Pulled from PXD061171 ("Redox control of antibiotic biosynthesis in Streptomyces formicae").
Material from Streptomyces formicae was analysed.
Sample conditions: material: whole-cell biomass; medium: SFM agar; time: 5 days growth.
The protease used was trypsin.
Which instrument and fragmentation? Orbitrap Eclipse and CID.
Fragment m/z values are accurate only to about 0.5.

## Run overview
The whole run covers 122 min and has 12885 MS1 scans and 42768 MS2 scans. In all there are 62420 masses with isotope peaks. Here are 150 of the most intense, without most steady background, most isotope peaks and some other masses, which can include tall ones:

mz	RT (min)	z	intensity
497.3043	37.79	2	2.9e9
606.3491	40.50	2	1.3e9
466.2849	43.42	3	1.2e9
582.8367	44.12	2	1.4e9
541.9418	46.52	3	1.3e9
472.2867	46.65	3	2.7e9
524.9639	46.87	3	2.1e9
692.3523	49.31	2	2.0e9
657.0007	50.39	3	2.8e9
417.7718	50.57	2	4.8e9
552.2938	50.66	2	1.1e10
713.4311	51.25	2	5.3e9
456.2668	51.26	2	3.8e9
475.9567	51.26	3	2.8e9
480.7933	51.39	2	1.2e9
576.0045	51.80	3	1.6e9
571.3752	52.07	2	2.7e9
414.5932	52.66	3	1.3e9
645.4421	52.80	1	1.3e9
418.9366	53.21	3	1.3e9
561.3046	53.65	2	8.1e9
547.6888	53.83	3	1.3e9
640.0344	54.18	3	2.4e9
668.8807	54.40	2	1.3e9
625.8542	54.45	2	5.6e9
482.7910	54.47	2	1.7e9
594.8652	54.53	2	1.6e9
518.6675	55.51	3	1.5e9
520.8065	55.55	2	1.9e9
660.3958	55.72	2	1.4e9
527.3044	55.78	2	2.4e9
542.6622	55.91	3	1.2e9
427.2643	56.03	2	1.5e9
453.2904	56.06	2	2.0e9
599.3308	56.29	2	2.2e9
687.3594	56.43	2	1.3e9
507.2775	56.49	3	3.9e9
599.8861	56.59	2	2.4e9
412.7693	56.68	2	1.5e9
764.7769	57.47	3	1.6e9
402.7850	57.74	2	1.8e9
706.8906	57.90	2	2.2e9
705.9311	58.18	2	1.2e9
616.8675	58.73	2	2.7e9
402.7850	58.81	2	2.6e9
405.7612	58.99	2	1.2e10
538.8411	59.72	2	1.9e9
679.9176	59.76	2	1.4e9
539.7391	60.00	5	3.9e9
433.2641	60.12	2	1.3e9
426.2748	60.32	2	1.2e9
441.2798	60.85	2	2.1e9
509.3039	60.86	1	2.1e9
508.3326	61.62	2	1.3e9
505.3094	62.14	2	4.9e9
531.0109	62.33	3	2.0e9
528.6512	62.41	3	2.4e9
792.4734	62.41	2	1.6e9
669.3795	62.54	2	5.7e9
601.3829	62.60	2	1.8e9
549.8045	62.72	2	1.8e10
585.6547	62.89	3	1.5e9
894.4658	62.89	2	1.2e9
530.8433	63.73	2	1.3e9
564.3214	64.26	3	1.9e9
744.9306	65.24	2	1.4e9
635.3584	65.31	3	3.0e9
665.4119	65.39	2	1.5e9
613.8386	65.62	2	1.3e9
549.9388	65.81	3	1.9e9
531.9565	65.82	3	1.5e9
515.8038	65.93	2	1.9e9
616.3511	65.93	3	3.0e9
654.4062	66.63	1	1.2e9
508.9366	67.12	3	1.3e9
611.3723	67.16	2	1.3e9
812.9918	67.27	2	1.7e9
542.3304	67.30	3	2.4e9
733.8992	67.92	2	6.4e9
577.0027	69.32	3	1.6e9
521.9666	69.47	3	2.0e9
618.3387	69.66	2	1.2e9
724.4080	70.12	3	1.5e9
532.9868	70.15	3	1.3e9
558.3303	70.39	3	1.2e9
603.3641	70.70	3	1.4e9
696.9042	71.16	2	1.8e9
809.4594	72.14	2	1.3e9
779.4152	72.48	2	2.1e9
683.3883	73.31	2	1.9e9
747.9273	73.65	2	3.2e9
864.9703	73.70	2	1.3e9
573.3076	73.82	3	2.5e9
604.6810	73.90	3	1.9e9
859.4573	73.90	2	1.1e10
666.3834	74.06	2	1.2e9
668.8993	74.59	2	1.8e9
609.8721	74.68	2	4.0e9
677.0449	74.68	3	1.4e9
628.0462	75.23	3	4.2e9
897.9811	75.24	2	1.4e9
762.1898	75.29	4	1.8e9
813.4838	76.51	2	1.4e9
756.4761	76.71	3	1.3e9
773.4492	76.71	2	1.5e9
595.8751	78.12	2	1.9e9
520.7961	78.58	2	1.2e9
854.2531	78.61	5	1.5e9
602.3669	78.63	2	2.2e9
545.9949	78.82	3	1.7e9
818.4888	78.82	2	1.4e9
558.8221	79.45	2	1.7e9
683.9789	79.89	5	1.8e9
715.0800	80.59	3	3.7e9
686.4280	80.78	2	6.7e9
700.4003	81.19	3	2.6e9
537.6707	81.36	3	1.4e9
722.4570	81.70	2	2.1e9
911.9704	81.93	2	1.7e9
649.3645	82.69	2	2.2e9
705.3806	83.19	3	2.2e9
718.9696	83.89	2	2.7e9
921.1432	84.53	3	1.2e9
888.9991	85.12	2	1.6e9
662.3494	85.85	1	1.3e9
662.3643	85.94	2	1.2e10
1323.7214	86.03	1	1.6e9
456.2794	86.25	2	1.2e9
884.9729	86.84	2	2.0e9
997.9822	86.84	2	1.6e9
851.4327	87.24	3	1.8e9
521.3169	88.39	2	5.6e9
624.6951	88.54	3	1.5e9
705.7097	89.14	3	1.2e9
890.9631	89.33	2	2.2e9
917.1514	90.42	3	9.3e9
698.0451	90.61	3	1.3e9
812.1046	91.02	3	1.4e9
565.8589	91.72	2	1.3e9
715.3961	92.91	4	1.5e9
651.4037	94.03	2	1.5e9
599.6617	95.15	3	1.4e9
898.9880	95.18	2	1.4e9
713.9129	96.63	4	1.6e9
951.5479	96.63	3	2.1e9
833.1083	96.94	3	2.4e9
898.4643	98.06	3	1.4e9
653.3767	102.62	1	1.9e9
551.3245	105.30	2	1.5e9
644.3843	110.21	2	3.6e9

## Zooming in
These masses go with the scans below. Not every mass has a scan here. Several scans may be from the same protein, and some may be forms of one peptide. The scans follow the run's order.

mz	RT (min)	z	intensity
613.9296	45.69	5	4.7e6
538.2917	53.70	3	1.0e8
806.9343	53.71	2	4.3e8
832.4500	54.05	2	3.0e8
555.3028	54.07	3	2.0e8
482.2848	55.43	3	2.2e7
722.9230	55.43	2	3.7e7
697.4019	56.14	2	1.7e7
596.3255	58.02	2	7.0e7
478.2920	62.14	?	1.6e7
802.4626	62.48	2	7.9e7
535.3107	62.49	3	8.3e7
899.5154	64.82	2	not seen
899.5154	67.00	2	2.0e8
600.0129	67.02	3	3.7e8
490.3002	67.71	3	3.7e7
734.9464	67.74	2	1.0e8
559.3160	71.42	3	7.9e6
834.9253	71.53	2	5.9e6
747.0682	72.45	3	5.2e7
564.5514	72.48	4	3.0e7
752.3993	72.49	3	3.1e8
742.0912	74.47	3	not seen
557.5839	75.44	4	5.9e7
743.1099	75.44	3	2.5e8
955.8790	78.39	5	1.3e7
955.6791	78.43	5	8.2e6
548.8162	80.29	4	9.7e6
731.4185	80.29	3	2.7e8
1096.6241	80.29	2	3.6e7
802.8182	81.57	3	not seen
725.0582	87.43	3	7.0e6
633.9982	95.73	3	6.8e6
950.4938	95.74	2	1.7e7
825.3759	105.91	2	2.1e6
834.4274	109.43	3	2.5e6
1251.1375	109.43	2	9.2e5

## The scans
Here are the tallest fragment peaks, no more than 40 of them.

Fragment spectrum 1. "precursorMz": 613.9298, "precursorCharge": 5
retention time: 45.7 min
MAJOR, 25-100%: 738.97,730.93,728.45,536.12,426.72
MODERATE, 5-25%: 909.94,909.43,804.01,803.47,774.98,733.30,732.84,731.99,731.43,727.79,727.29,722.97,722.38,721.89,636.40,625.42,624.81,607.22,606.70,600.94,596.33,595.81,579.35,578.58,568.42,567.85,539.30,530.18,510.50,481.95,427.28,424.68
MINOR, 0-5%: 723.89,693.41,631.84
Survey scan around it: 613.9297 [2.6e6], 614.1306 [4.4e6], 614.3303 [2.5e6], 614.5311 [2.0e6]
Candidate peptides:
1. (+304.21)-K(+304.21)DPQGNPDYGNHDLSDRPK(+304.21) [0.99]
Protein: N-acetylmuramoyl-L-alanine amidase (KY5_7686c, A0A291QMJ0)
Fragment assignments: y6 2+ (510.50), y8 2+ (636.40), y9 2+ (693.41), y10 2+ (721.89), y11 3+ (536.12), y13 2+ (909.43), y13 3+ (606.70), y17 3+ (738.97), b2 2+ (426.72), b4 2+ (539.30), b6 2+ (624.81), b8 2+ (730.93), b5 2+ or y7 2+ (567.85), y11 2+ or b9-H2O 2+ (803.47)

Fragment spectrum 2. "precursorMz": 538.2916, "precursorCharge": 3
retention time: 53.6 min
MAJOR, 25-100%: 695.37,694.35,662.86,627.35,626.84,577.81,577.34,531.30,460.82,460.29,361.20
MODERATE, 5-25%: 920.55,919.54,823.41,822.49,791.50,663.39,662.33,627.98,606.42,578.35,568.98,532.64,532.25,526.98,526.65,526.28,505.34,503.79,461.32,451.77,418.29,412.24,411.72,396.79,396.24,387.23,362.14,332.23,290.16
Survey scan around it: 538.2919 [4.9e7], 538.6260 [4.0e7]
Candidate peptides:
1. (+304.21)-LSTGQQYAVADR [0.99]
Protein: N-acetylmuramoyl-L-alanine amidase (KY5_7686c, A0A291QMJ0)
Fragment assignments: y2 (290.16), y3 (361.20), y4 (460.29), y5 (531.30), y6 (694.35), y7 (822.49), y7 2+ (411.72), b1 (418.29), b2 (505.34), b3 (606.42), b4 (663.39), b5 (791.50), b6 (919.54), b8 2+ (577.81), b9 2+ (626.84), b10 2+ (662.86), b5-H2O 2+ (387.23), y3 iso1 (362.14), y5 iso1 (532.25), b6 iso1 (920.55)

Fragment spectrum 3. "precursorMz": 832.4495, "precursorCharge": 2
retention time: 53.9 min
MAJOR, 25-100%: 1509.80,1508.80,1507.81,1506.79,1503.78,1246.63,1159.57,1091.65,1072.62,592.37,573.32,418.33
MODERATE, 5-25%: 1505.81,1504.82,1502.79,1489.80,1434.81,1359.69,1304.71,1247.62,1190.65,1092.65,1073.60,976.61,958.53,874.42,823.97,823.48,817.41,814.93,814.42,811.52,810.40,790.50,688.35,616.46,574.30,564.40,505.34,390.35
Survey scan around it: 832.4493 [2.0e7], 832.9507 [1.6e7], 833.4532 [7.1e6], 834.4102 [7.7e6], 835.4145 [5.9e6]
Candidate peptides:
1. (+304.21)-LSSPTSVDVNGQR [0.99]
Protein: Dihydrolipoyl dehydrogenase (KY5_2165, A0A291Q6R6)
Fragment assignments: y5 (573.32), y6 (688.35), y8 (874.42), y10 (1072.62), y11 (1159.57), y12 (1246.63), b1 (418.33), b2 (505.34), b3 (592.37), b5 (790.50), b7 (976.61), b8 (1091.65), b9 (1190.65), b10 (1304.71), b12 (1489.80), a1 (390.35), a3 (564.40), p-H2O 2+ (823.48), b8 iso1 (1092.65), y12 iso1 (1247.62)

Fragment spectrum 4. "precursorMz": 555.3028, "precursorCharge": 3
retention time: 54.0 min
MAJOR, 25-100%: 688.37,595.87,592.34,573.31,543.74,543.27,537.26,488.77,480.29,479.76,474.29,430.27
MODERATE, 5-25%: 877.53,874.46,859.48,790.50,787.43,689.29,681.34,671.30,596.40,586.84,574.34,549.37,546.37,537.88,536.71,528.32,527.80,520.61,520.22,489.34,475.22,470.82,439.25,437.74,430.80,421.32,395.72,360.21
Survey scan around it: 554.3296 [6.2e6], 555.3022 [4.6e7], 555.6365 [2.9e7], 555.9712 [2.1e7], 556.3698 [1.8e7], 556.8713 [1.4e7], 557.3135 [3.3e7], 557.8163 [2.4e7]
Same neutral mass as scan 3, at another charge and at about the same time. Shared peaks include that scan's b3, b5, y5, y6 and y8.
Candidate peptides:
1. (+304.21)-LSSPTSVDVNGQR [0.99]
Protein: Dihydrolipoyl dehydrogenase (KY5_2165, A0A291Q6R6)
Fragment assignments: y3 (360.21), y4 (474.29), y5 (573.31), y6 (688.37), y7 (787.43), y8 (874.46), y8 2+ (437.74), y10 2+ (536.71), b3 (592.34), b5 (790.50), b6 (877.53), b6 2+ (439.25), b8 2+ (546.37), b9 2+ (595.87), b11 2+ (681.34), y10-H2O 2+ (527.80), b6-H2O (859.48), b6-H2O 2+ (430.27), b9-H2O 2+ (586.84), p-H2O 3+ (549.37), y4 iso1 (475.22), y6 iso1 (689.29)

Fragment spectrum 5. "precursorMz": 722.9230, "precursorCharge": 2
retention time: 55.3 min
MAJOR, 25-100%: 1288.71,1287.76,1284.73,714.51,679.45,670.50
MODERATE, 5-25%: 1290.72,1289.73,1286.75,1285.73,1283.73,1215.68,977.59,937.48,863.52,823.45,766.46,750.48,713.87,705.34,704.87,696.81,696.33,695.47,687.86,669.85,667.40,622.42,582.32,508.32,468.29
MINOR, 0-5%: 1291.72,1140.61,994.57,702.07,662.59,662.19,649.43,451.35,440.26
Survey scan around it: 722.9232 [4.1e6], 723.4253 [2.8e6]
Candidate peptides:
1. (+304.21)-YNLAGNGK(+304.21) [0.99]
Protein: Dihydrolipoyl dehydrogenase (KY5_2165, A0A291Q6R6)
Fragment assignments: y1 (451.35), y2 (508.32), y3 (622.42), y4 (679.45), y5 (750.48), y6 (863.52), y7 (977.59), b1 (468.29), b2 (582.32), b3 (695.47), b4 (766.46), b5 (823.45), b6 (937.48), b7 (994.57), a1 (440.26), a3 (667.40), p-H2O 2+ (713.87), b3 iso1 (696.33)

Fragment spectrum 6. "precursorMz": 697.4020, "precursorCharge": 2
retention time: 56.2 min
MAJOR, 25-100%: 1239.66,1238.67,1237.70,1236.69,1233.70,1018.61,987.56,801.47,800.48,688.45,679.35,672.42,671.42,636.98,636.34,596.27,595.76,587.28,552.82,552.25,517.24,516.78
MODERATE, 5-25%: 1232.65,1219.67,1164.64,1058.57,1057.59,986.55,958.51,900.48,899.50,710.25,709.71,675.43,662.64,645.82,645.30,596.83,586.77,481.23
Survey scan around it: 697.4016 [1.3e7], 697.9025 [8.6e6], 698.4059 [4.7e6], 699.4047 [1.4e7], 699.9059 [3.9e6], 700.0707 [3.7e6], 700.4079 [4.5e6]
Candidate peptides:
1. (+304.21)-AGSLGTVTVER [0.90]
Protein: Putative ATP-dependent helicase lhr (KY5_5887c, A0A291QHI9)
Fragment assignments: y9 2+ (481.23), y10 (1018.61), b10 (1219.67), p-H2O 2+ (688.45)

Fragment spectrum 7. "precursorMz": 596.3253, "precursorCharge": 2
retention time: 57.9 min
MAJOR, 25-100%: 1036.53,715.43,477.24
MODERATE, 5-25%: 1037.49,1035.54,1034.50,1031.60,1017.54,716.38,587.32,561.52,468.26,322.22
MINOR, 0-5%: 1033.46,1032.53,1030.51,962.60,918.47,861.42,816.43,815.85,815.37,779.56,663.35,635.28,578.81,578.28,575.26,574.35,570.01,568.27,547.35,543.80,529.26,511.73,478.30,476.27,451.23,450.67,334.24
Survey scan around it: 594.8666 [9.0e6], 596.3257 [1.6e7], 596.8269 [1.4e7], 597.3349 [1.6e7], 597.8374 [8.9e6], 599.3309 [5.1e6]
Candidate peptides:
1. (+304.21)-GDWPTGVR [0.98]
Protein: Transcriptional regulator, PadR family (KY5_5407c, A0A291QG53)
Fragment assignments: y5 (529.26), y6 (715.43), b2 (477.24), b3 (663.35), b5 (861.42), b6 (918.47), b7 (1017.54), a1 (334.24), a3 (635.28), p-H2O 2+ (587.32), b2 iso1 (478.30), y6 iso1 (716.38)

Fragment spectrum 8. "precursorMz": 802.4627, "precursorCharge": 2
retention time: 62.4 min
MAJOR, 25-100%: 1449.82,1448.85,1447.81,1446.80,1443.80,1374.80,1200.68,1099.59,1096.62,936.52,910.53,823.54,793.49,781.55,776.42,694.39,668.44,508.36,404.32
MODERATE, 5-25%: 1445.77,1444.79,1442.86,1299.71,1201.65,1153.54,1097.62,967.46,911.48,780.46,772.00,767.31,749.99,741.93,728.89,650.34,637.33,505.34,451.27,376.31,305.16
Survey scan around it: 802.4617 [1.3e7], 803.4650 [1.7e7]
Candidate peptides:
1. (+304.21)-VTYIEGEGK(+304.21) [0.99]
Protein: Dihydrolipoyl dehydrogenase (KY5_2165, A0A291Q6R6)
Fragment assignments: y1 (451.27), y2 (508.36), y3 (637.33), y4 (694.39), y5 (823.54), y6 (936.52), y7 (1099.59), y8 (1200.68), b1 (404.32), b2 (505.34), b3 (668.44), b4 (781.55), b5 (910.53), b6 (967.46), b7 (1096.62), b8 (1153.54), b3-H2O (650.34), a1 (376.31), p-H2O 2+ (793.49), b5 iso1 (911.48), b7 iso1 (1097.62), y8 iso1 (1201.65)

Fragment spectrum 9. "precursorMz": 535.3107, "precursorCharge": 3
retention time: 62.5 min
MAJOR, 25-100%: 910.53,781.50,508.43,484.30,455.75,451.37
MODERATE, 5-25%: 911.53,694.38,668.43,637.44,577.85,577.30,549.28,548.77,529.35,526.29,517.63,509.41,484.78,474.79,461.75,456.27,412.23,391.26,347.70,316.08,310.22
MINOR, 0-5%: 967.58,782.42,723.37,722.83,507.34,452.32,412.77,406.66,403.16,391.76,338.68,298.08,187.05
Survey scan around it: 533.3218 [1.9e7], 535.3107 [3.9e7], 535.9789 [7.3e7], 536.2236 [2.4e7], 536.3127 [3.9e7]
The same neutral mass as scan 8, in a different charge state and at about the same time. The peaks in common include that scan's b3, b4, b5, b6, y1, y2, y3 and y4.
Candidate peptides:
1. (+304.21)-VTYIEGEGK(+304.21) [0.99]
Protein: Dihydrolipoyl dehydrogenase (KY5_2165, A0A291Q6R6)
Fragment assignments: y1 (451.37), y2 (508.43), y3 (637.44), y4 (694.38), y4 2+ (347.70), y5 2+ (412.23), b3 (668.43), b4 (781.50), b4 2+ (391.26), b5 (910.53), b5 2+ (455.75), b6 (967.58), b6 2+ (484.30), b7 2+ (548.77), b8 2+ (577.30), y4-H2O 2+ (338.68), p-H2O 3+ (529.35), y1 iso1 (452.32), y2 iso1 (509.41), b4 iso1 (782.42), b5 iso1 (911.53)

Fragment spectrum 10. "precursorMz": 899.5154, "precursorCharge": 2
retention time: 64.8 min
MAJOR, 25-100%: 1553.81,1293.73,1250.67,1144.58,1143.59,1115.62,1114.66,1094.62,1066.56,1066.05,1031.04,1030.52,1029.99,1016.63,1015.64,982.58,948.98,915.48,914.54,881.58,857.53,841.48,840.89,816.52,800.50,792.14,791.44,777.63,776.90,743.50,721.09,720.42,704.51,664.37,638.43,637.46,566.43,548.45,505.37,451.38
Candidate peptides:
1. (+304.21)-TVPVDYDGVPK(+304.21) [0.99]
Protein: Dihydrolipoyl dehydrogenase (KY5_2165, A0A291Q6R6)
Fragment assignments: y1 (451.38), y2 (548.45), y4 (704.51), y6 (982.58), y9 (1293.73), b2 (505.37), b5 (816.52), b7 (1094.62), b9 (1250.67), a7 (1066.56)

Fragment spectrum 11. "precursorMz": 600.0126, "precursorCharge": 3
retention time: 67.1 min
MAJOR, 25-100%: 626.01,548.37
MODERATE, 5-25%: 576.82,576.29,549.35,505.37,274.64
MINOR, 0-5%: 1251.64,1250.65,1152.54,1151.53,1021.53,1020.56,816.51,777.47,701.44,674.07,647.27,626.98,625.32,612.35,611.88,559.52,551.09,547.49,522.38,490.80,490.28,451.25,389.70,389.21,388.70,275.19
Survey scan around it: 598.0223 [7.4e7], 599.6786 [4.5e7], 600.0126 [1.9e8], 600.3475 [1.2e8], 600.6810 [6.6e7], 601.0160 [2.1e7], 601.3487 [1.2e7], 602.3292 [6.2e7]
Same neutral mass as scan 10, at another charge, but 2 min later. Recurring here: that scan's b2, b5, b9, y1 and y2.
Candidate peptides:
1. (+304.21)-TVPVDYDGVPK(+304.21) [0.99]
Protein: Dihydrolipoyl dehydrogenase (KY5_2165, A0A291Q6R6)
Fragment assignments: y1 (451.25), y2 (548.37), y2 2+ (274.64), b2 (505.37), b4 (701.44), b5 (816.51), b6 2+ (490.28), b8 (1151.53), b8 2+ (576.29), b9 (1250.65), b9 2+ (626.01), b8 iso1 (1152.54), b9 iso1 (1251.64)

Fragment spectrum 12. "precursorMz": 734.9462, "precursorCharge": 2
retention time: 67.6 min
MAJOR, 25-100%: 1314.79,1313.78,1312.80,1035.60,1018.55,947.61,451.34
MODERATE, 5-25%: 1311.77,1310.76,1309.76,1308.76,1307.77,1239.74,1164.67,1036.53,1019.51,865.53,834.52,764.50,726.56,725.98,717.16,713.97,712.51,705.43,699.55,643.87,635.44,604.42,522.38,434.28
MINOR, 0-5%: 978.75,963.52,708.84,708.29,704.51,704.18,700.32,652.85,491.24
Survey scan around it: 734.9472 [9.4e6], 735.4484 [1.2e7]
Candidate peptides:
1. (+304.21)-EGLTELAK(+304.21) [0.99]
Protein: Transcriptional regulator, PadR family (KY5_5407c, A0A291QG53)
Fragment assignments: y1 (451.34), y2 (522.38), y3 (635.44), y4 (764.50), y5 (865.53), y6 (978.75), y7 (1035.60), b1 (434.28), b2 (491.24), b3 (604.42), b4 (705.43), b5 (834.52), b6 (947.61), b7 (1018.55), p-H2O 2+ (725.98), b7 iso1 (1019.51), y7 iso1 (1036.53)

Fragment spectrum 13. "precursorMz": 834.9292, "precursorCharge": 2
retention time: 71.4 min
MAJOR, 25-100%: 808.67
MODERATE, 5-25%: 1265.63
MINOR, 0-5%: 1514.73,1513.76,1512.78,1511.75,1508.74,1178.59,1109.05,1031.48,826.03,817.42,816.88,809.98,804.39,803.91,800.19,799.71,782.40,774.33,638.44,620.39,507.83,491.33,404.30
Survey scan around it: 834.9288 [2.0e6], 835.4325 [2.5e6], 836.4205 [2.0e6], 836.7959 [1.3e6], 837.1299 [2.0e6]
Candidate peptides:
1. (+304.21)-VSFPC(+57.02)PTC(+57.02)LQR [0.90]
Protein: Uncharacterized protein (KY5_1985, A0A291Q687)
Fragment assignments: y6 (774.33), y8 (1031.48), y10 (1265.63), b1 (404.30), b2 (491.33), b3 (638.44), b3-H2O (620.39)

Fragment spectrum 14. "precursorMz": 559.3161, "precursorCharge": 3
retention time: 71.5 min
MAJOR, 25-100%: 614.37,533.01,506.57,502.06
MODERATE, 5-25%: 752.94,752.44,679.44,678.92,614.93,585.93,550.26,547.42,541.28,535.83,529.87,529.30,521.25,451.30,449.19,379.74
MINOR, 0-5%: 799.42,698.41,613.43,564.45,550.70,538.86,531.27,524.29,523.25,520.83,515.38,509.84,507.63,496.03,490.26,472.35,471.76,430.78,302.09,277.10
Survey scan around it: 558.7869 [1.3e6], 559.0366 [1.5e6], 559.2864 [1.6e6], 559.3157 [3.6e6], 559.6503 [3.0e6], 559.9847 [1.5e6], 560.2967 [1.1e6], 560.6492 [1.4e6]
Candidate peptides:
1. ATFEGIDIAAVHK(+304.21) [0.99]
Protein: Dihydrolipoyl dehydrogenase (KY5_2165, A0A291Q6R6)
Fragment assignments: y1 (451.30), y6 2+ (471.76), y7 2+ (529.30), y8 2+ (585.93), y9 2+ (614.37), y10 2+ (678.92), y11 2+ (752.44), y11 3+ (502.06), b4 (449.19), b12 2+ (613.43)

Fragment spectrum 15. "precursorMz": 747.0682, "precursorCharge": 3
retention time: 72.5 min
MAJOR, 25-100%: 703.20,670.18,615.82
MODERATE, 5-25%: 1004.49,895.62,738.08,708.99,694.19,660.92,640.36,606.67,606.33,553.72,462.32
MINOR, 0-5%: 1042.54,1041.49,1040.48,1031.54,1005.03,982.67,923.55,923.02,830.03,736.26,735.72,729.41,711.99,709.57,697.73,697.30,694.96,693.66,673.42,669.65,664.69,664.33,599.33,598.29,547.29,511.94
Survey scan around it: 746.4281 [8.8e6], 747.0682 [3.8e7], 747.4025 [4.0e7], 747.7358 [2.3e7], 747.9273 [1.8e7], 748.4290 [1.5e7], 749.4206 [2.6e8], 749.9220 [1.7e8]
Candidate peptides:
1. (+304.21)-AK(+304.21)DVAWHAGNWYVN [0.90]
Protein: N-acetylmuramoyl-L-alanine amidase (KY5_7686c, A0A291QMJ0)
Fragment assignments: b7 2+ (708.99), b10 2+ (830.03), b10 3+ (553.72), b11 2+ (923.02), b11 3+ (615.82), b12 3+ (670.18), b13 3+ (703.20), a3 (895.62)

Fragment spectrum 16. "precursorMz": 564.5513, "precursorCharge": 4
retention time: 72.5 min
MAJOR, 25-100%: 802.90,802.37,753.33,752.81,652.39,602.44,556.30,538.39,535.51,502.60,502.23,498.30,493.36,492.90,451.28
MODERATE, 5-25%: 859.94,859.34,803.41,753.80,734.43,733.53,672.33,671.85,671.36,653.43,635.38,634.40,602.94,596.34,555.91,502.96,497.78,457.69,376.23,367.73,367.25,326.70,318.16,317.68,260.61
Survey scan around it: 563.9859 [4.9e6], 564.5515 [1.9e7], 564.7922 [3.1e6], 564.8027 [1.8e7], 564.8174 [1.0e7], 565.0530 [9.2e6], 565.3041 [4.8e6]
Candidate peptides:
1. (+304.21)-DVAWHAGNWYVNSK(+304.21) [0.99]
Protein: N-acetylmuramoyl-L-alanine amidase (KY5_7686c, A0A291QMJ0)
Fragment assignments: y1 (451.28), y2 (538.39), y3 (652.39), y3 2+ (326.70), y4 2+ (376.23), y11 3+ (556.30), b6 2+ (492.90), b9 2+ (671.36), b10 2+ (752.81), b11 2+ (802.90), b12 2+ (859.34), y3-H2O (634.40), y3-NH3 (635.38), y4-H2O (733.53), y3 iso1 (653.43)

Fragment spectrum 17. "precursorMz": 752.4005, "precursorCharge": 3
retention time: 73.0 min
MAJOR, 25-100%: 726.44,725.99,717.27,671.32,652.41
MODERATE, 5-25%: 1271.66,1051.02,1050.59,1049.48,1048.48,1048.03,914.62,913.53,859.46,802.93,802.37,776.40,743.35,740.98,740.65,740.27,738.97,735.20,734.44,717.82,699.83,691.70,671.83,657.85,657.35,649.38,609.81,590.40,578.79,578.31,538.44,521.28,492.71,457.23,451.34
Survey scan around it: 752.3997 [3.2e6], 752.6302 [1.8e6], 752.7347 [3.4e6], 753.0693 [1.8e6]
The same neutral mass as scan 16, in a different charge state and at about the same time. Recurring here: that scan's b6 2+, b9 2+, b12 2+, y1, y2 and y3.
Candidate peptides:
1. (+304.21)-DVAWHAGNWYVNSK(+304.21) [0.99]
Protein: N-acetylmuramoyl-L-alanine amidase (KY5_7686c, A0A291QMJ0)
Fragment assignments: y1 (451.34), y2 (538.44), y3 (652.41), y5 (914.62), y8 (1271.66), y10 2+ (740.27), b3 (590.40), b4 (776.40), b5 (913.53), b5 2+ (457.23), b6 2+ (492.71), b8 2+ (578.31), b9 2+ (671.32), b11 2+ (802.37), b12 2+ (859.46), y4-NH3 (734.44)

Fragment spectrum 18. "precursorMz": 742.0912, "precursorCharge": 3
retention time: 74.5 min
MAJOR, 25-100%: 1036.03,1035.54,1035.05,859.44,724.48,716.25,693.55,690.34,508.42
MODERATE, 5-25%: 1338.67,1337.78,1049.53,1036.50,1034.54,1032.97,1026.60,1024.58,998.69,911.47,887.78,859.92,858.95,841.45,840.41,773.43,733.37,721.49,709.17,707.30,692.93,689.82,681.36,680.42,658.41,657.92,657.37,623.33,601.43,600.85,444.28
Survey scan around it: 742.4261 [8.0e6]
Candidate peptides:
1. (+304.21)-LTRPDSLLLAC(+57.02)GDGK(+304.21) [0.99]
Protein: Putative serine/threonine protein kinase (KY5_6181c, A0A291QHK2)
Fragment assignments: y2 (508.42), y3 (623.33), y4 (680.42), y5 (840.41), y6 (911.47), y7 (1024.58), y10 (1337.78), b5 2+ (444.28), b8 2+ (600.85), b10 2+ (692.93), b11 2+ (773.43), b13 2+ (859.44), b9 2+ or b3-H2O (657.37), y4 iso1 (681.36), y5 iso1 (841.45)

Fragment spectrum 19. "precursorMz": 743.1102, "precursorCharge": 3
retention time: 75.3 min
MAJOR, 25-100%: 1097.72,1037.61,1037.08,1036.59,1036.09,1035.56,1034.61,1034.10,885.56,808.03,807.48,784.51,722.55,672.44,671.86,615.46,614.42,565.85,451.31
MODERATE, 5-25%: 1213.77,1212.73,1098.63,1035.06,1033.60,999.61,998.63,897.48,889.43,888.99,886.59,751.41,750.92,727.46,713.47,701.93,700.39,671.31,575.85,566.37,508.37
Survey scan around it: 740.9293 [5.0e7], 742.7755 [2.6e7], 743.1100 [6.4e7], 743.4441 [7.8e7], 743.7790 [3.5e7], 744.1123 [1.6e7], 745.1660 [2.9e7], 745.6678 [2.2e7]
Candidate peptides:
1. (+304.21)-YK(+304.21)DDVITGLYK(+304.21) [0.99]
Protein: Dihydrolipoyl dehydrogenase (KY5_2165, A0A291Q6R6)
Fragment assignments: y1 (451.31), y2 (614.42), y3 (727.46), y4 (784.51), y5 (885.56), y6 (998.63), y7 (1097.72), y8 (1212.73), b3 2+ (508.37), b4 2+ (565.85), b5 2+ (615.46), b6 2+ (671.86), b7 2+ (722.55), b8 2+ (750.92), b9 2+ (807.48), b10 2+ (888.99), b7-H2O 2+ (713.47), y5 iso1 (886.59), y7 iso1 (1098.63), y8 iso1 (1213.77)

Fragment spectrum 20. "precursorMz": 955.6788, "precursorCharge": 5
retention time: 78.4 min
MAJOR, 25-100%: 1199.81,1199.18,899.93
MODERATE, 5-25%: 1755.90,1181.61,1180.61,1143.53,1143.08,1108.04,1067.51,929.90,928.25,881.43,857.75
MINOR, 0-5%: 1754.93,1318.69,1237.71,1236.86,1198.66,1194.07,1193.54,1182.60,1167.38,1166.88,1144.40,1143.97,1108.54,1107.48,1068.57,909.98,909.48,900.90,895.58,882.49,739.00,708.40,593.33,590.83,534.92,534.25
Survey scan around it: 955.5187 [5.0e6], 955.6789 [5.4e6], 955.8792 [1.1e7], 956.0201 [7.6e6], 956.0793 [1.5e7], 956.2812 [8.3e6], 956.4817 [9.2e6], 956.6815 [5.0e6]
Candidate peptides:
1. (+304.21)-TVSC(+57.02)EWIPAPYEEFK(+304.21)DPQGNPDYGNHDLSDRPK(+304.21) [0.60]
2. other [0.40]
Protein: N-acetylmuramoyl-L-alanine amidase (KY5_7686c, A0A291QMJ0), if the peptide is right
Fragment assignments: y13 2+ (909.48), y17 2+ (1107.48), y17 3+ (739.00), y24 3+ (1143.08), y25 3+ (1166.88), y26 3+ (1199.18), y27 3+ (1236.86), b5 (881.43), b6 (1067.51), b7 (1180.61), b5 iso1 (882.49), b6 iso1 (1068.57), b7 iso1 (1181.61)

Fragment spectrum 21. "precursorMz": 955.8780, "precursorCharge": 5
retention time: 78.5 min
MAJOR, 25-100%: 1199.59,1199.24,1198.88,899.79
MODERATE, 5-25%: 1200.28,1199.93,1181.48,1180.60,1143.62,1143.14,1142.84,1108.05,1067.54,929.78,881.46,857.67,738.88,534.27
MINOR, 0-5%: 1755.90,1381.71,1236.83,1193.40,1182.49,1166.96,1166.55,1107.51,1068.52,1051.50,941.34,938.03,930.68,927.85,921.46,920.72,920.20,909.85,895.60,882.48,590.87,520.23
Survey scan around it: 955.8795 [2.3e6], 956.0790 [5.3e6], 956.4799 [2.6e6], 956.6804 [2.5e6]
Candidate peptides:
1. (+304.21)-TVSC(+57.02)EWIPAPYEEFK(+304.21)DPQGNPDYGNHDLSDRPK(+304.21) as its M+1 isotope [0.45]
2. (+304.21)-TVSC(+57.02)EWIPAPYEEFK(+304.21)DPQGNPDYGN(+0.98)HDLSDRPK(+304.21) [0.30]
3. (+304.21)-TVSC(+57.02)EWIPAPYEEFK(+304.21)DPQGN(+0.98)PDYGNHDLSDRPK(+304.21) [0.10]
4. other [0.15]
Protein: N-acetylmuramoyl-L-alanine amidase (KY5_7686c, A0A291QMJ0)
Fragment assignments, assuming the first: y17 2+ (1107.51), y17 3+ (738.88), y19 2+ (1381.71), y19 3+ (921.46), y24 3+ (1143.14), y26 3+ (1199.24), y27 3+ (1236.83), b5 (881.46), b6 (1067.54), b6 2+ (534.27), b7 (1180.60), b5 iso1 (882.48), b6 iso1 (1068.52), b7 iso1 (1181.48)

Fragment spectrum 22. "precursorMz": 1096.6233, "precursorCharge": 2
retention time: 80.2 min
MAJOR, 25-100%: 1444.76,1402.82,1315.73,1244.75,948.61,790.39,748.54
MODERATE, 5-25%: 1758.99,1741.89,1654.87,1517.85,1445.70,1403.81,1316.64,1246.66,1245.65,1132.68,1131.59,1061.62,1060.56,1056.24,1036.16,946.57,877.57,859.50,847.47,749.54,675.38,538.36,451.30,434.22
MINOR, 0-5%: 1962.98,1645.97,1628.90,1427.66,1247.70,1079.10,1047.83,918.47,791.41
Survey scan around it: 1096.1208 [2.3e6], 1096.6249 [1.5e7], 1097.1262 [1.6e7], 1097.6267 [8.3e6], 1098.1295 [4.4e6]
Candidate peptides:
1. (+304.21)-ELQDGVNALAEPLSK(+304.21) [0.99]
Protein: Ferrous iron transport periplasmic protein EfeO, contains peptidase-M75 domain and (Frequently) cupredoxin-like domain (KY5_2273, A0A291Q6D4)
Fragment assignments: y1 (451.30), y2 (538.36), y4 (748.54), y5 (877.57), y6 (948.61), y7 (1061.62), y8 (1132.68), y9 (1246.66), y11 (1402.82), y12 (1517.85), y13 (1645.97), y14 (1758.99), b1 (434.22), b3 (675.38), b4 (790.39), b5 (847.47), b6 (946.57), b7 (1060.56), b8 (1131.59), b9 (1244.75), b10 (1315.73), b11 (1444.76), b13 (1654.87), b14 (1741.89), y5-H2O (859.50), y13-NH3 (1628.90), b11-NH3 (1427.66), a6 (918.47), y4 iso1 (749.54), b4 iso1 (791.41), b9 iso1 (1245.65), y9 iso1 (1247.70), b10 iso1 (1316.64), y11 iso1 (1403.81), b11 iso1 (1445.70)

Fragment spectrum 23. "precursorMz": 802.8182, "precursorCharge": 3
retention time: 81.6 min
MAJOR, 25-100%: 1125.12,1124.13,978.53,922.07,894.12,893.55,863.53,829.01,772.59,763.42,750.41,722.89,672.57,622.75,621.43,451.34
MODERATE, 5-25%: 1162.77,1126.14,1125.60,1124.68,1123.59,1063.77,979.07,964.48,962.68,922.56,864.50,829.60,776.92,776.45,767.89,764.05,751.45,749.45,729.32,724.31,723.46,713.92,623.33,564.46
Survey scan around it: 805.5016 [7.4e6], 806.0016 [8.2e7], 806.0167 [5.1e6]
Candidate peptides:
1. (+304.21)-K(+304.21)SFGTDVTVIEGLK(+304.21) [0.99]
Protein: Dihydrolipoyl dehydrogenase (KY5_2165, A0A291Q6R6)
Fragment assignments: y1 (451.34), y2 (564.46), y3 (621.43), y4 (750.41), y5 (863.53), y6 (962.68), y7 (1063.77), y8 (1162.77), b6 2+ (622.75), b7 2+ (672.57), b8 2+ (722.89), b9 2+ (772.59), b10 2+ (829.01), b11 2+ (893.55), b12 2+ (922.07), b13 2+ (978.53), b8-H2O 2+ (713.92), b9-H2O 2+ (763.42), y4 iso1 (751.45), y5 iso1 (864.50)

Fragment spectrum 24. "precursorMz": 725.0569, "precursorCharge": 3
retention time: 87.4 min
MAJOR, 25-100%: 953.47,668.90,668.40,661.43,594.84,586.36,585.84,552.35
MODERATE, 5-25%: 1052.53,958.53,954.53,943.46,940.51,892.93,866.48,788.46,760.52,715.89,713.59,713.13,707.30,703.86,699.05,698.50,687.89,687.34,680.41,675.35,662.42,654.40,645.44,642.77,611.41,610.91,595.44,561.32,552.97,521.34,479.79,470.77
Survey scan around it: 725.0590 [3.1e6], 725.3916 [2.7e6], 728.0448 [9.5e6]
Candidate peptides:
1. (+304.21)-LVQDPTYVSWQYTLR [0.99]
Protein: N-acetylmuramoyl-L-alanine amidase (KY5_7686c, A0A291QMJ0)
Fragment assignments: y4 (552.35), y5 (680.41), y6 (866.48), y7 (953.47), y8 (1052.53), y11 2+ (707.30), b3 (645.44), b4 (760.52), b6 (958.53), b7 2+ (561.32), b8 2+ (610.91), b9 2+ (654.40), b12 2+ (892.93), b13 2+ (943.46), y11-H2O 2+ (698.50), b6-H2O (940.51), y7 iso1 (954.53)

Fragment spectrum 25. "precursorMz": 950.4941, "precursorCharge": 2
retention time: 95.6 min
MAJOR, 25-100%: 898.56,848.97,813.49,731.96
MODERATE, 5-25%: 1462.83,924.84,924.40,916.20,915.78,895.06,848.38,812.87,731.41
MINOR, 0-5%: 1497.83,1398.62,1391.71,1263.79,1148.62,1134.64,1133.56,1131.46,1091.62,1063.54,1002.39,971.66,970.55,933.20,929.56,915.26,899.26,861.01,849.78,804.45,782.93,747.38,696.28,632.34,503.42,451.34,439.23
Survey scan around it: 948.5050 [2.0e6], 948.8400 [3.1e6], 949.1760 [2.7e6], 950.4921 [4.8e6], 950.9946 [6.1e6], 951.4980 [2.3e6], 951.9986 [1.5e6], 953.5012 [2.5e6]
Candidate peptides:
1. (+304.21)-VVPAAEVYEQAYAW [0.85]
2. other [0.15]
Protein: enoyl-CoA hydratase (KY5_5599, A0A291QGH4)
Fragment assignments: y3 (439.23), b2 (503.42), b7 (970.55), b8 (1133.56)

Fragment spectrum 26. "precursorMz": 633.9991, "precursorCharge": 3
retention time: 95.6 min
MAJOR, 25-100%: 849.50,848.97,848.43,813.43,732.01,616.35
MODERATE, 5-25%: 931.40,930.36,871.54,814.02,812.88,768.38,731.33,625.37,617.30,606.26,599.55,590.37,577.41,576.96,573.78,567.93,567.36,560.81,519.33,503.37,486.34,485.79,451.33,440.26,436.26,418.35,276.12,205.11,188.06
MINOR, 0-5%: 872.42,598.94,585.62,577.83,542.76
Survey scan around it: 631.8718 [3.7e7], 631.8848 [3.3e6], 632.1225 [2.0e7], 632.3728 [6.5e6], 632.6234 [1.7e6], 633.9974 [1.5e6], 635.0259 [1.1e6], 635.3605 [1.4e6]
Candidate peptides:
1. (+304.21)-VVPAAEVYEQAYAW [0.90]
Protein: enoyl-CoA hydratase (KY5_5599, A0A291QGH4)
Fragment assignments: y1 (205.11), y2 (276.12), y7 (930.36), b2 (503.37), b6 (871.54), b6 2+ (436.26), b7 2+ (485.79), b8 2+ (567.36), b11 2+ (731.33), b12 2+ (813.43), b13 2+ (848.43), b6 iso1 (872.42)

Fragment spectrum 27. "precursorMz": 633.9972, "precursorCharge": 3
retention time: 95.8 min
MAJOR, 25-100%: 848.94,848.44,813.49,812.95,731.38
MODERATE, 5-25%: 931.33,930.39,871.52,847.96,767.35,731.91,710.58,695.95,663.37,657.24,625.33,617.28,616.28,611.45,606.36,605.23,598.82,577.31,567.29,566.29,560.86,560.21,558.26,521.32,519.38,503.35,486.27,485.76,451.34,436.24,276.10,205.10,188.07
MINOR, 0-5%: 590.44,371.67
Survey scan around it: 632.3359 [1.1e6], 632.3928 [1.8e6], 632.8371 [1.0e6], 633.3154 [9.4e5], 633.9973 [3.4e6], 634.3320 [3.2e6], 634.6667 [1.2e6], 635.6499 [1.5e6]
Same precursor as scan 26 and at about the same time. Recurring here: that scan's b7 2+, b8 2+, b11 2+, b12 2+, b13 2+, y1, y2 and y7.
Candidate peptides:
1. (+304.21)-VVPAAEVYEQAYAW [0.90]
Protein: enoyl-CoA hydratase (KY5_5599, A0A291QGH4)
Fragment assignments: y1 (205.10), y2 (276.10), y6 (767.35), y7 (930.39), b2 (503.35), b6 (871.52), b6 2+ (436.24), b7 2+ (485.76), b8 2+ (567.29), b10 2+ (695.95), b11 2+ (731.38), b12 2+ (812.95), b13 2+ (848.44), y1-NH3 (188.07), b8-H2O 2+ (558.26), y7 iso1 (931.33)

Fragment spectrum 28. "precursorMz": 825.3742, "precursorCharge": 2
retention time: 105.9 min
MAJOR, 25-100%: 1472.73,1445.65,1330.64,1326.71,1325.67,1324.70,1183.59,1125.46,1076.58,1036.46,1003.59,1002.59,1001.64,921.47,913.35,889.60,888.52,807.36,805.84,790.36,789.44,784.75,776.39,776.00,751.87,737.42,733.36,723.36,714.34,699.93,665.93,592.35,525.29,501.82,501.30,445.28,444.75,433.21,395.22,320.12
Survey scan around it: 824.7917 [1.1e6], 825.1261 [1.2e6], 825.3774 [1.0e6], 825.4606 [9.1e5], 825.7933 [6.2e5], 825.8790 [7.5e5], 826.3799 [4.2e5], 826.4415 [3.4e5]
Candidate peptides:
1. (+304.21)-GYPDPSDFFDW [0.99]
Protein: Transcriptional regulator, PadR family (KY5_5407c, A0A291QG53)
Fragment assignments: y2 (320.12), y7 (913.35), y9 (1125.46), b2 (525.29), b4 (737.42), b6 (921.47), b7 (1036.46), b8 (1183.59), b9 (1330.64), b10 (1445.65)

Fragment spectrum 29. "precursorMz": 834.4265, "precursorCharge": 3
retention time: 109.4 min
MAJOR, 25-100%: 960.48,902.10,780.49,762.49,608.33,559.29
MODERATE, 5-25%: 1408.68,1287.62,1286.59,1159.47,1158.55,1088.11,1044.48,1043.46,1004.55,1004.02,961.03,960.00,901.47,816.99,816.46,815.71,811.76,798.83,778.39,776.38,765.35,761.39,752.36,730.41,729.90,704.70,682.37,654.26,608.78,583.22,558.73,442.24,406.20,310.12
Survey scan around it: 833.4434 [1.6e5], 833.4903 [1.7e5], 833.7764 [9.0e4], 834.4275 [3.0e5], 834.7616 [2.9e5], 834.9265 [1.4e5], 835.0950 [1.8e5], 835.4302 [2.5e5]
Candidate peptides:
1. (+304.21)-WEGVLNLVQDPTYVSWQY [0.90]
Protein: N-acetylmuramoyl-L-alanine amidase (KY5_7686c, A0A291QMJ0)
Fragment assignments: y2 (310.12), y4 (583.22), y5 (682.37), y8 (1043.46), y9 (1158.55), y10 (1286.59), b4 (776.38), b7 2+ (559.29), b8 2+ (608.33), b10 2+ (729.90), b11 2+ (778.39), b14 2+ (960.48), b15 2+ (1004.02), b13-H2O 2+ (901.47), y10 iso1 (1287.62)

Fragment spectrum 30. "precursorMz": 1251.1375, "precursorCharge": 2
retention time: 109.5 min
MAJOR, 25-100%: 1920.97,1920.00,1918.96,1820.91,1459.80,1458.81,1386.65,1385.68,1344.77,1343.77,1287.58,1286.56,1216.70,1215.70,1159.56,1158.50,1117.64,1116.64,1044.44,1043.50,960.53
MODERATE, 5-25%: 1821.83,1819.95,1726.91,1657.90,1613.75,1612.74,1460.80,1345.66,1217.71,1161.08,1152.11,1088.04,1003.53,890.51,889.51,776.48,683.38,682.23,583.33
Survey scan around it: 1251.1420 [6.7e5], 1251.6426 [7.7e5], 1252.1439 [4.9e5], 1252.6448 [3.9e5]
The same neutral mass as scan 29, at another charge and at about the same time. Shared peaks include that scan's b4, y4, y5, y8, y9 and y10.
Candidate peptides:
1. (+304.21)-WEGVLNLVQDPTYVSWQY [0.99]
Protein: N-acetylmuramoyl-L-alanine amidase (KY5_7686c, A0A291QMJ0)
Fragment assignments: y4 (583.33), y5 (682.23), y8 (1043.50), y9 (1158.50), y10 (1286.56), y11 (1385.68), y13 (1612.74), b4 (776.48), b5 (889.51), b6 (1003.53), b7 (1116.64), b8 (1215.70), b9 (1343.77), b10 (1458.81), b13 (1819.95), b14 (1918.96), b7 iso1 (1117.64), y9 iso1 (1159.56)

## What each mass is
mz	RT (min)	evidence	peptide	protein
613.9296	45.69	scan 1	(+304.21)-K(+304.21)DPQGNPDYGNHDLSDRPK(+304.21)	N-acetylmuramoyl-L-alanine amidase (A0A291QMJ0)
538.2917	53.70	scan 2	(+304.21)-LSTGQQYAVADR	N-acetylmuramoyl-L-alanine amidase (A0A291QMJ0)
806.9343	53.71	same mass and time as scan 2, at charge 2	(+304.21)-LSTGQQYAVADR	N-acetylmuramoyl-L-alanine amidase (A0A291QMJ0)
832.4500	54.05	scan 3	(+304.21)-LSSPTSVDVNGQR	Dihydrolipoyl dehydrogenase (A0A291Q6R6)
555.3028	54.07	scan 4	(+304.21)-LSSPTSVDVNGQR	Dihydrolipoyl dehydrogenase (A0A291Q6R6)
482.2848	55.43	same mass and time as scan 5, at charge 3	(+304.21)-YNLAGNGK(+304.21)	Dihydrolipoyl dehydrogenase (A0A291Q6R6)
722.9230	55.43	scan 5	(+304.21)-YNLAGNGK(+304.21)	Dihydrolipoyl dehydrogenase (A0A291Q6R6)
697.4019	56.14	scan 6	(+304.21)-AGSLGTVTVER	Putative ATP-dependent helicase lhr (A0A291QHI9)
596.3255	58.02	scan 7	(+304.21)-GDWPTGVR	Transcriptional regulator, PadR family (A0A291QG53)
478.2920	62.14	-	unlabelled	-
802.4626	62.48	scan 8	(+304.21)-VTYIEGEGK(+304.21)	Dihydrolipoyl dehydrogenase (A0A291Q6R6)
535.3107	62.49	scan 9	(+304.21)-VTYIEGEGK(+304.21)	Dihydrolipoyl dehydrogenase (A0A291Q6R6)
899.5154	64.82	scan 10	(+304.21)-TVPVDYDGVPK(+304.21)	Dihydrolipoyl dehydrogenase (A0A291Q6R6)
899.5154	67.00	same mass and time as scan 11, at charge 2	(+304.21)-TVPVDYDGVPK(+304.21)	Dihydrolipoyl dehydrogenase (A0A291Q6R6)
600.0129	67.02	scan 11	(+304.21)-TVPVDYDGVPK(+304.21)	Dihydrolipoyl dehydrogenase (A0A291Q6R6)
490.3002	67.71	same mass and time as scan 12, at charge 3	(+304.21)-EGLTELAK(+304.21)	Transcriptional regulator, PadR family (A0A291QG53)
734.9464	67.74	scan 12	(+304.21)-EGLTELAK(+304.21)	Transcriptional regulator, PadR family (A0A291QG53)
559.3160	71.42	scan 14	ATFEGIDIAAVHK(+304.21)	Dihydrolipoyl dehydrogenase (A0A291Q6R6)
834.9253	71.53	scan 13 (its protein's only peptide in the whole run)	(+304.21)-VSFPC(+57.02)PTC(+57.02)LQR	Uncharacterized protein (A0A291Q687) (rests on one peptide)
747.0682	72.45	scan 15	(+304.21)-AK(+304.21)DVAWHAGNWYVN	N-acetylmuramoyl-L-alanine amidase (A0A291QMJ0)
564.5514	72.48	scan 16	(+304.21)-DVAWHAGNWYVNSK(+304.21)	N-acetylmuramoyl-L-alanine amidase (A0A291QMJ0)
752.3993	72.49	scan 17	(+304.21)-DVAWHAGNWYVNSK(+304.21)	N-acetylmuramoyl-L-alanine amidase (A0A291QMJ0)
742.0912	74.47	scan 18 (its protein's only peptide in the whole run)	(+304.21)-LTRPDSLLLAC(+57.02)GDGK(+304.21)	Putative serine/threonine protein kinase (A0A291QHK2) (rests on one peptide)
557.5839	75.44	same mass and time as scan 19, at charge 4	(+304.21)-YK(+304.21)DDVITGLYK(+304.21)	Dihydrolipoyl dehydrogenase (A0A291Q6R6)
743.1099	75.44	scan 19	(+304.21)-YK(+304.21)DDVITGLYK(+304.21)	Dihydrolipoyl dehydrogenase (A0A291Q6R6)
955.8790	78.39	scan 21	(+304.21)-TVSC(+57.02)EWIPAPYEEFK(+304.21)DPQGNPDYGNHDLSDRPK(+304.21) as its M+1 isotope (uncertain)	N-acetylmuramoyl-L-alanine amidase (A0A291QMJ0)
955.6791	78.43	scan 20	(+304.21)-TVSC(+57.02)EWIPAPYEEFK(+304.21)DPQGNPDYGNHDLSDRPK(+304.21) (uncertain)	N-acetylmuramoyl-L-alanine amidase (A0A291QMJ0), if the peptide is right
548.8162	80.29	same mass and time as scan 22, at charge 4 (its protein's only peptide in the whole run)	(+304.21)-ELQDGVNALAEPLSK(+304.21)	Ferrous iron transport periplasmic protein EfeO, contains peptidase-M75 domain and (Frequently) cupredoxin-like domain (A0A291Q6D4) (rests on one peptide)
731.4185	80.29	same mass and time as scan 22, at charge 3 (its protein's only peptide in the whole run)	(+304.21)-ELQDGVNALAEPLSK(+304.21)	Ferrous iron transport periplasmic protein EfeO, contains peptidase-M75 domain and (Frequently) cupredoxin-like domain (A0A291Q6D4) (rests on one peptide)
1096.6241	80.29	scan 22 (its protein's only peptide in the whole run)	(+304.21)-ELQDGVNALAEPLSK(+304.21)	Ferrous iron transport periplasmic protein EfeO, contains peptidase-M75 domain and (Frequently) cupredoxin-like domain (A0A291Q6D4) (rests on one peptide)
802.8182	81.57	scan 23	(+304.21)-K(+304.21)SFGTDVTVIEGLK(+304.21)	Dihydrolipoyl dehydrogenase (A0A291Q6R6)
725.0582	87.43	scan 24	(+304.21)-LVQDPTYVSWQYTLR	N-acetylmuramoyl-L-alanine amidase (A0A291QMJ0)
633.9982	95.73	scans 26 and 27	(+304.21)-VVPAAEVYEQAYAW	enoyl-CoA hydratase (A0A291QGH4)
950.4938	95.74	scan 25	(+304.21)-VVPAAEVYEQAYAW	enoyl-CoA hydratase (A0A291QGH4)
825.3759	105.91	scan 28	(+304.21)-GYPDPSDFFDW	Transcriptional regulator, PadR family (A0A291QG53)
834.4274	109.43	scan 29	(+304.21)-WEGVLNLVQDPTYVSWQY	N-acetylmuramoyl-L-alanine amidase (A0A291QMJ0)
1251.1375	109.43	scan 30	(+304.21)-WEGVLNLVQDPTYVSWQY	N-acetylmuramoyl-L-alanine amidase (A0A291QMJ0)

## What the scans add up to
- Scans 1, 2, 15, 16, 17, 21, 24, 29 and 30: 7 peptides of N-acetylmuramoyl-L-alanine amidase (KY5_7686c, A0A291QMJ0). These scans cover residues 265-297, 313-333, 345-360 and 521-532 of its 663 residues. Scan 20 may belong here too.
- Scans 3, 4, 5, 8, 9, 10, 11, 14, 19 and 23: 7 peptides of Dihydrolipoyl dehydrogenase (KY5_2165, A0A291Q6R6). These scans cover residues 77-100, 111-132, 192-205, 333-343 and 375-382 of its 462 residues.
- Scans 7, 12 and 28: 3 peptides of Transcriptional regulator, PadR family (KY5_5407c, A0A291QG53). These scans cover residues 143-153 and 233-248 of its 362 residues.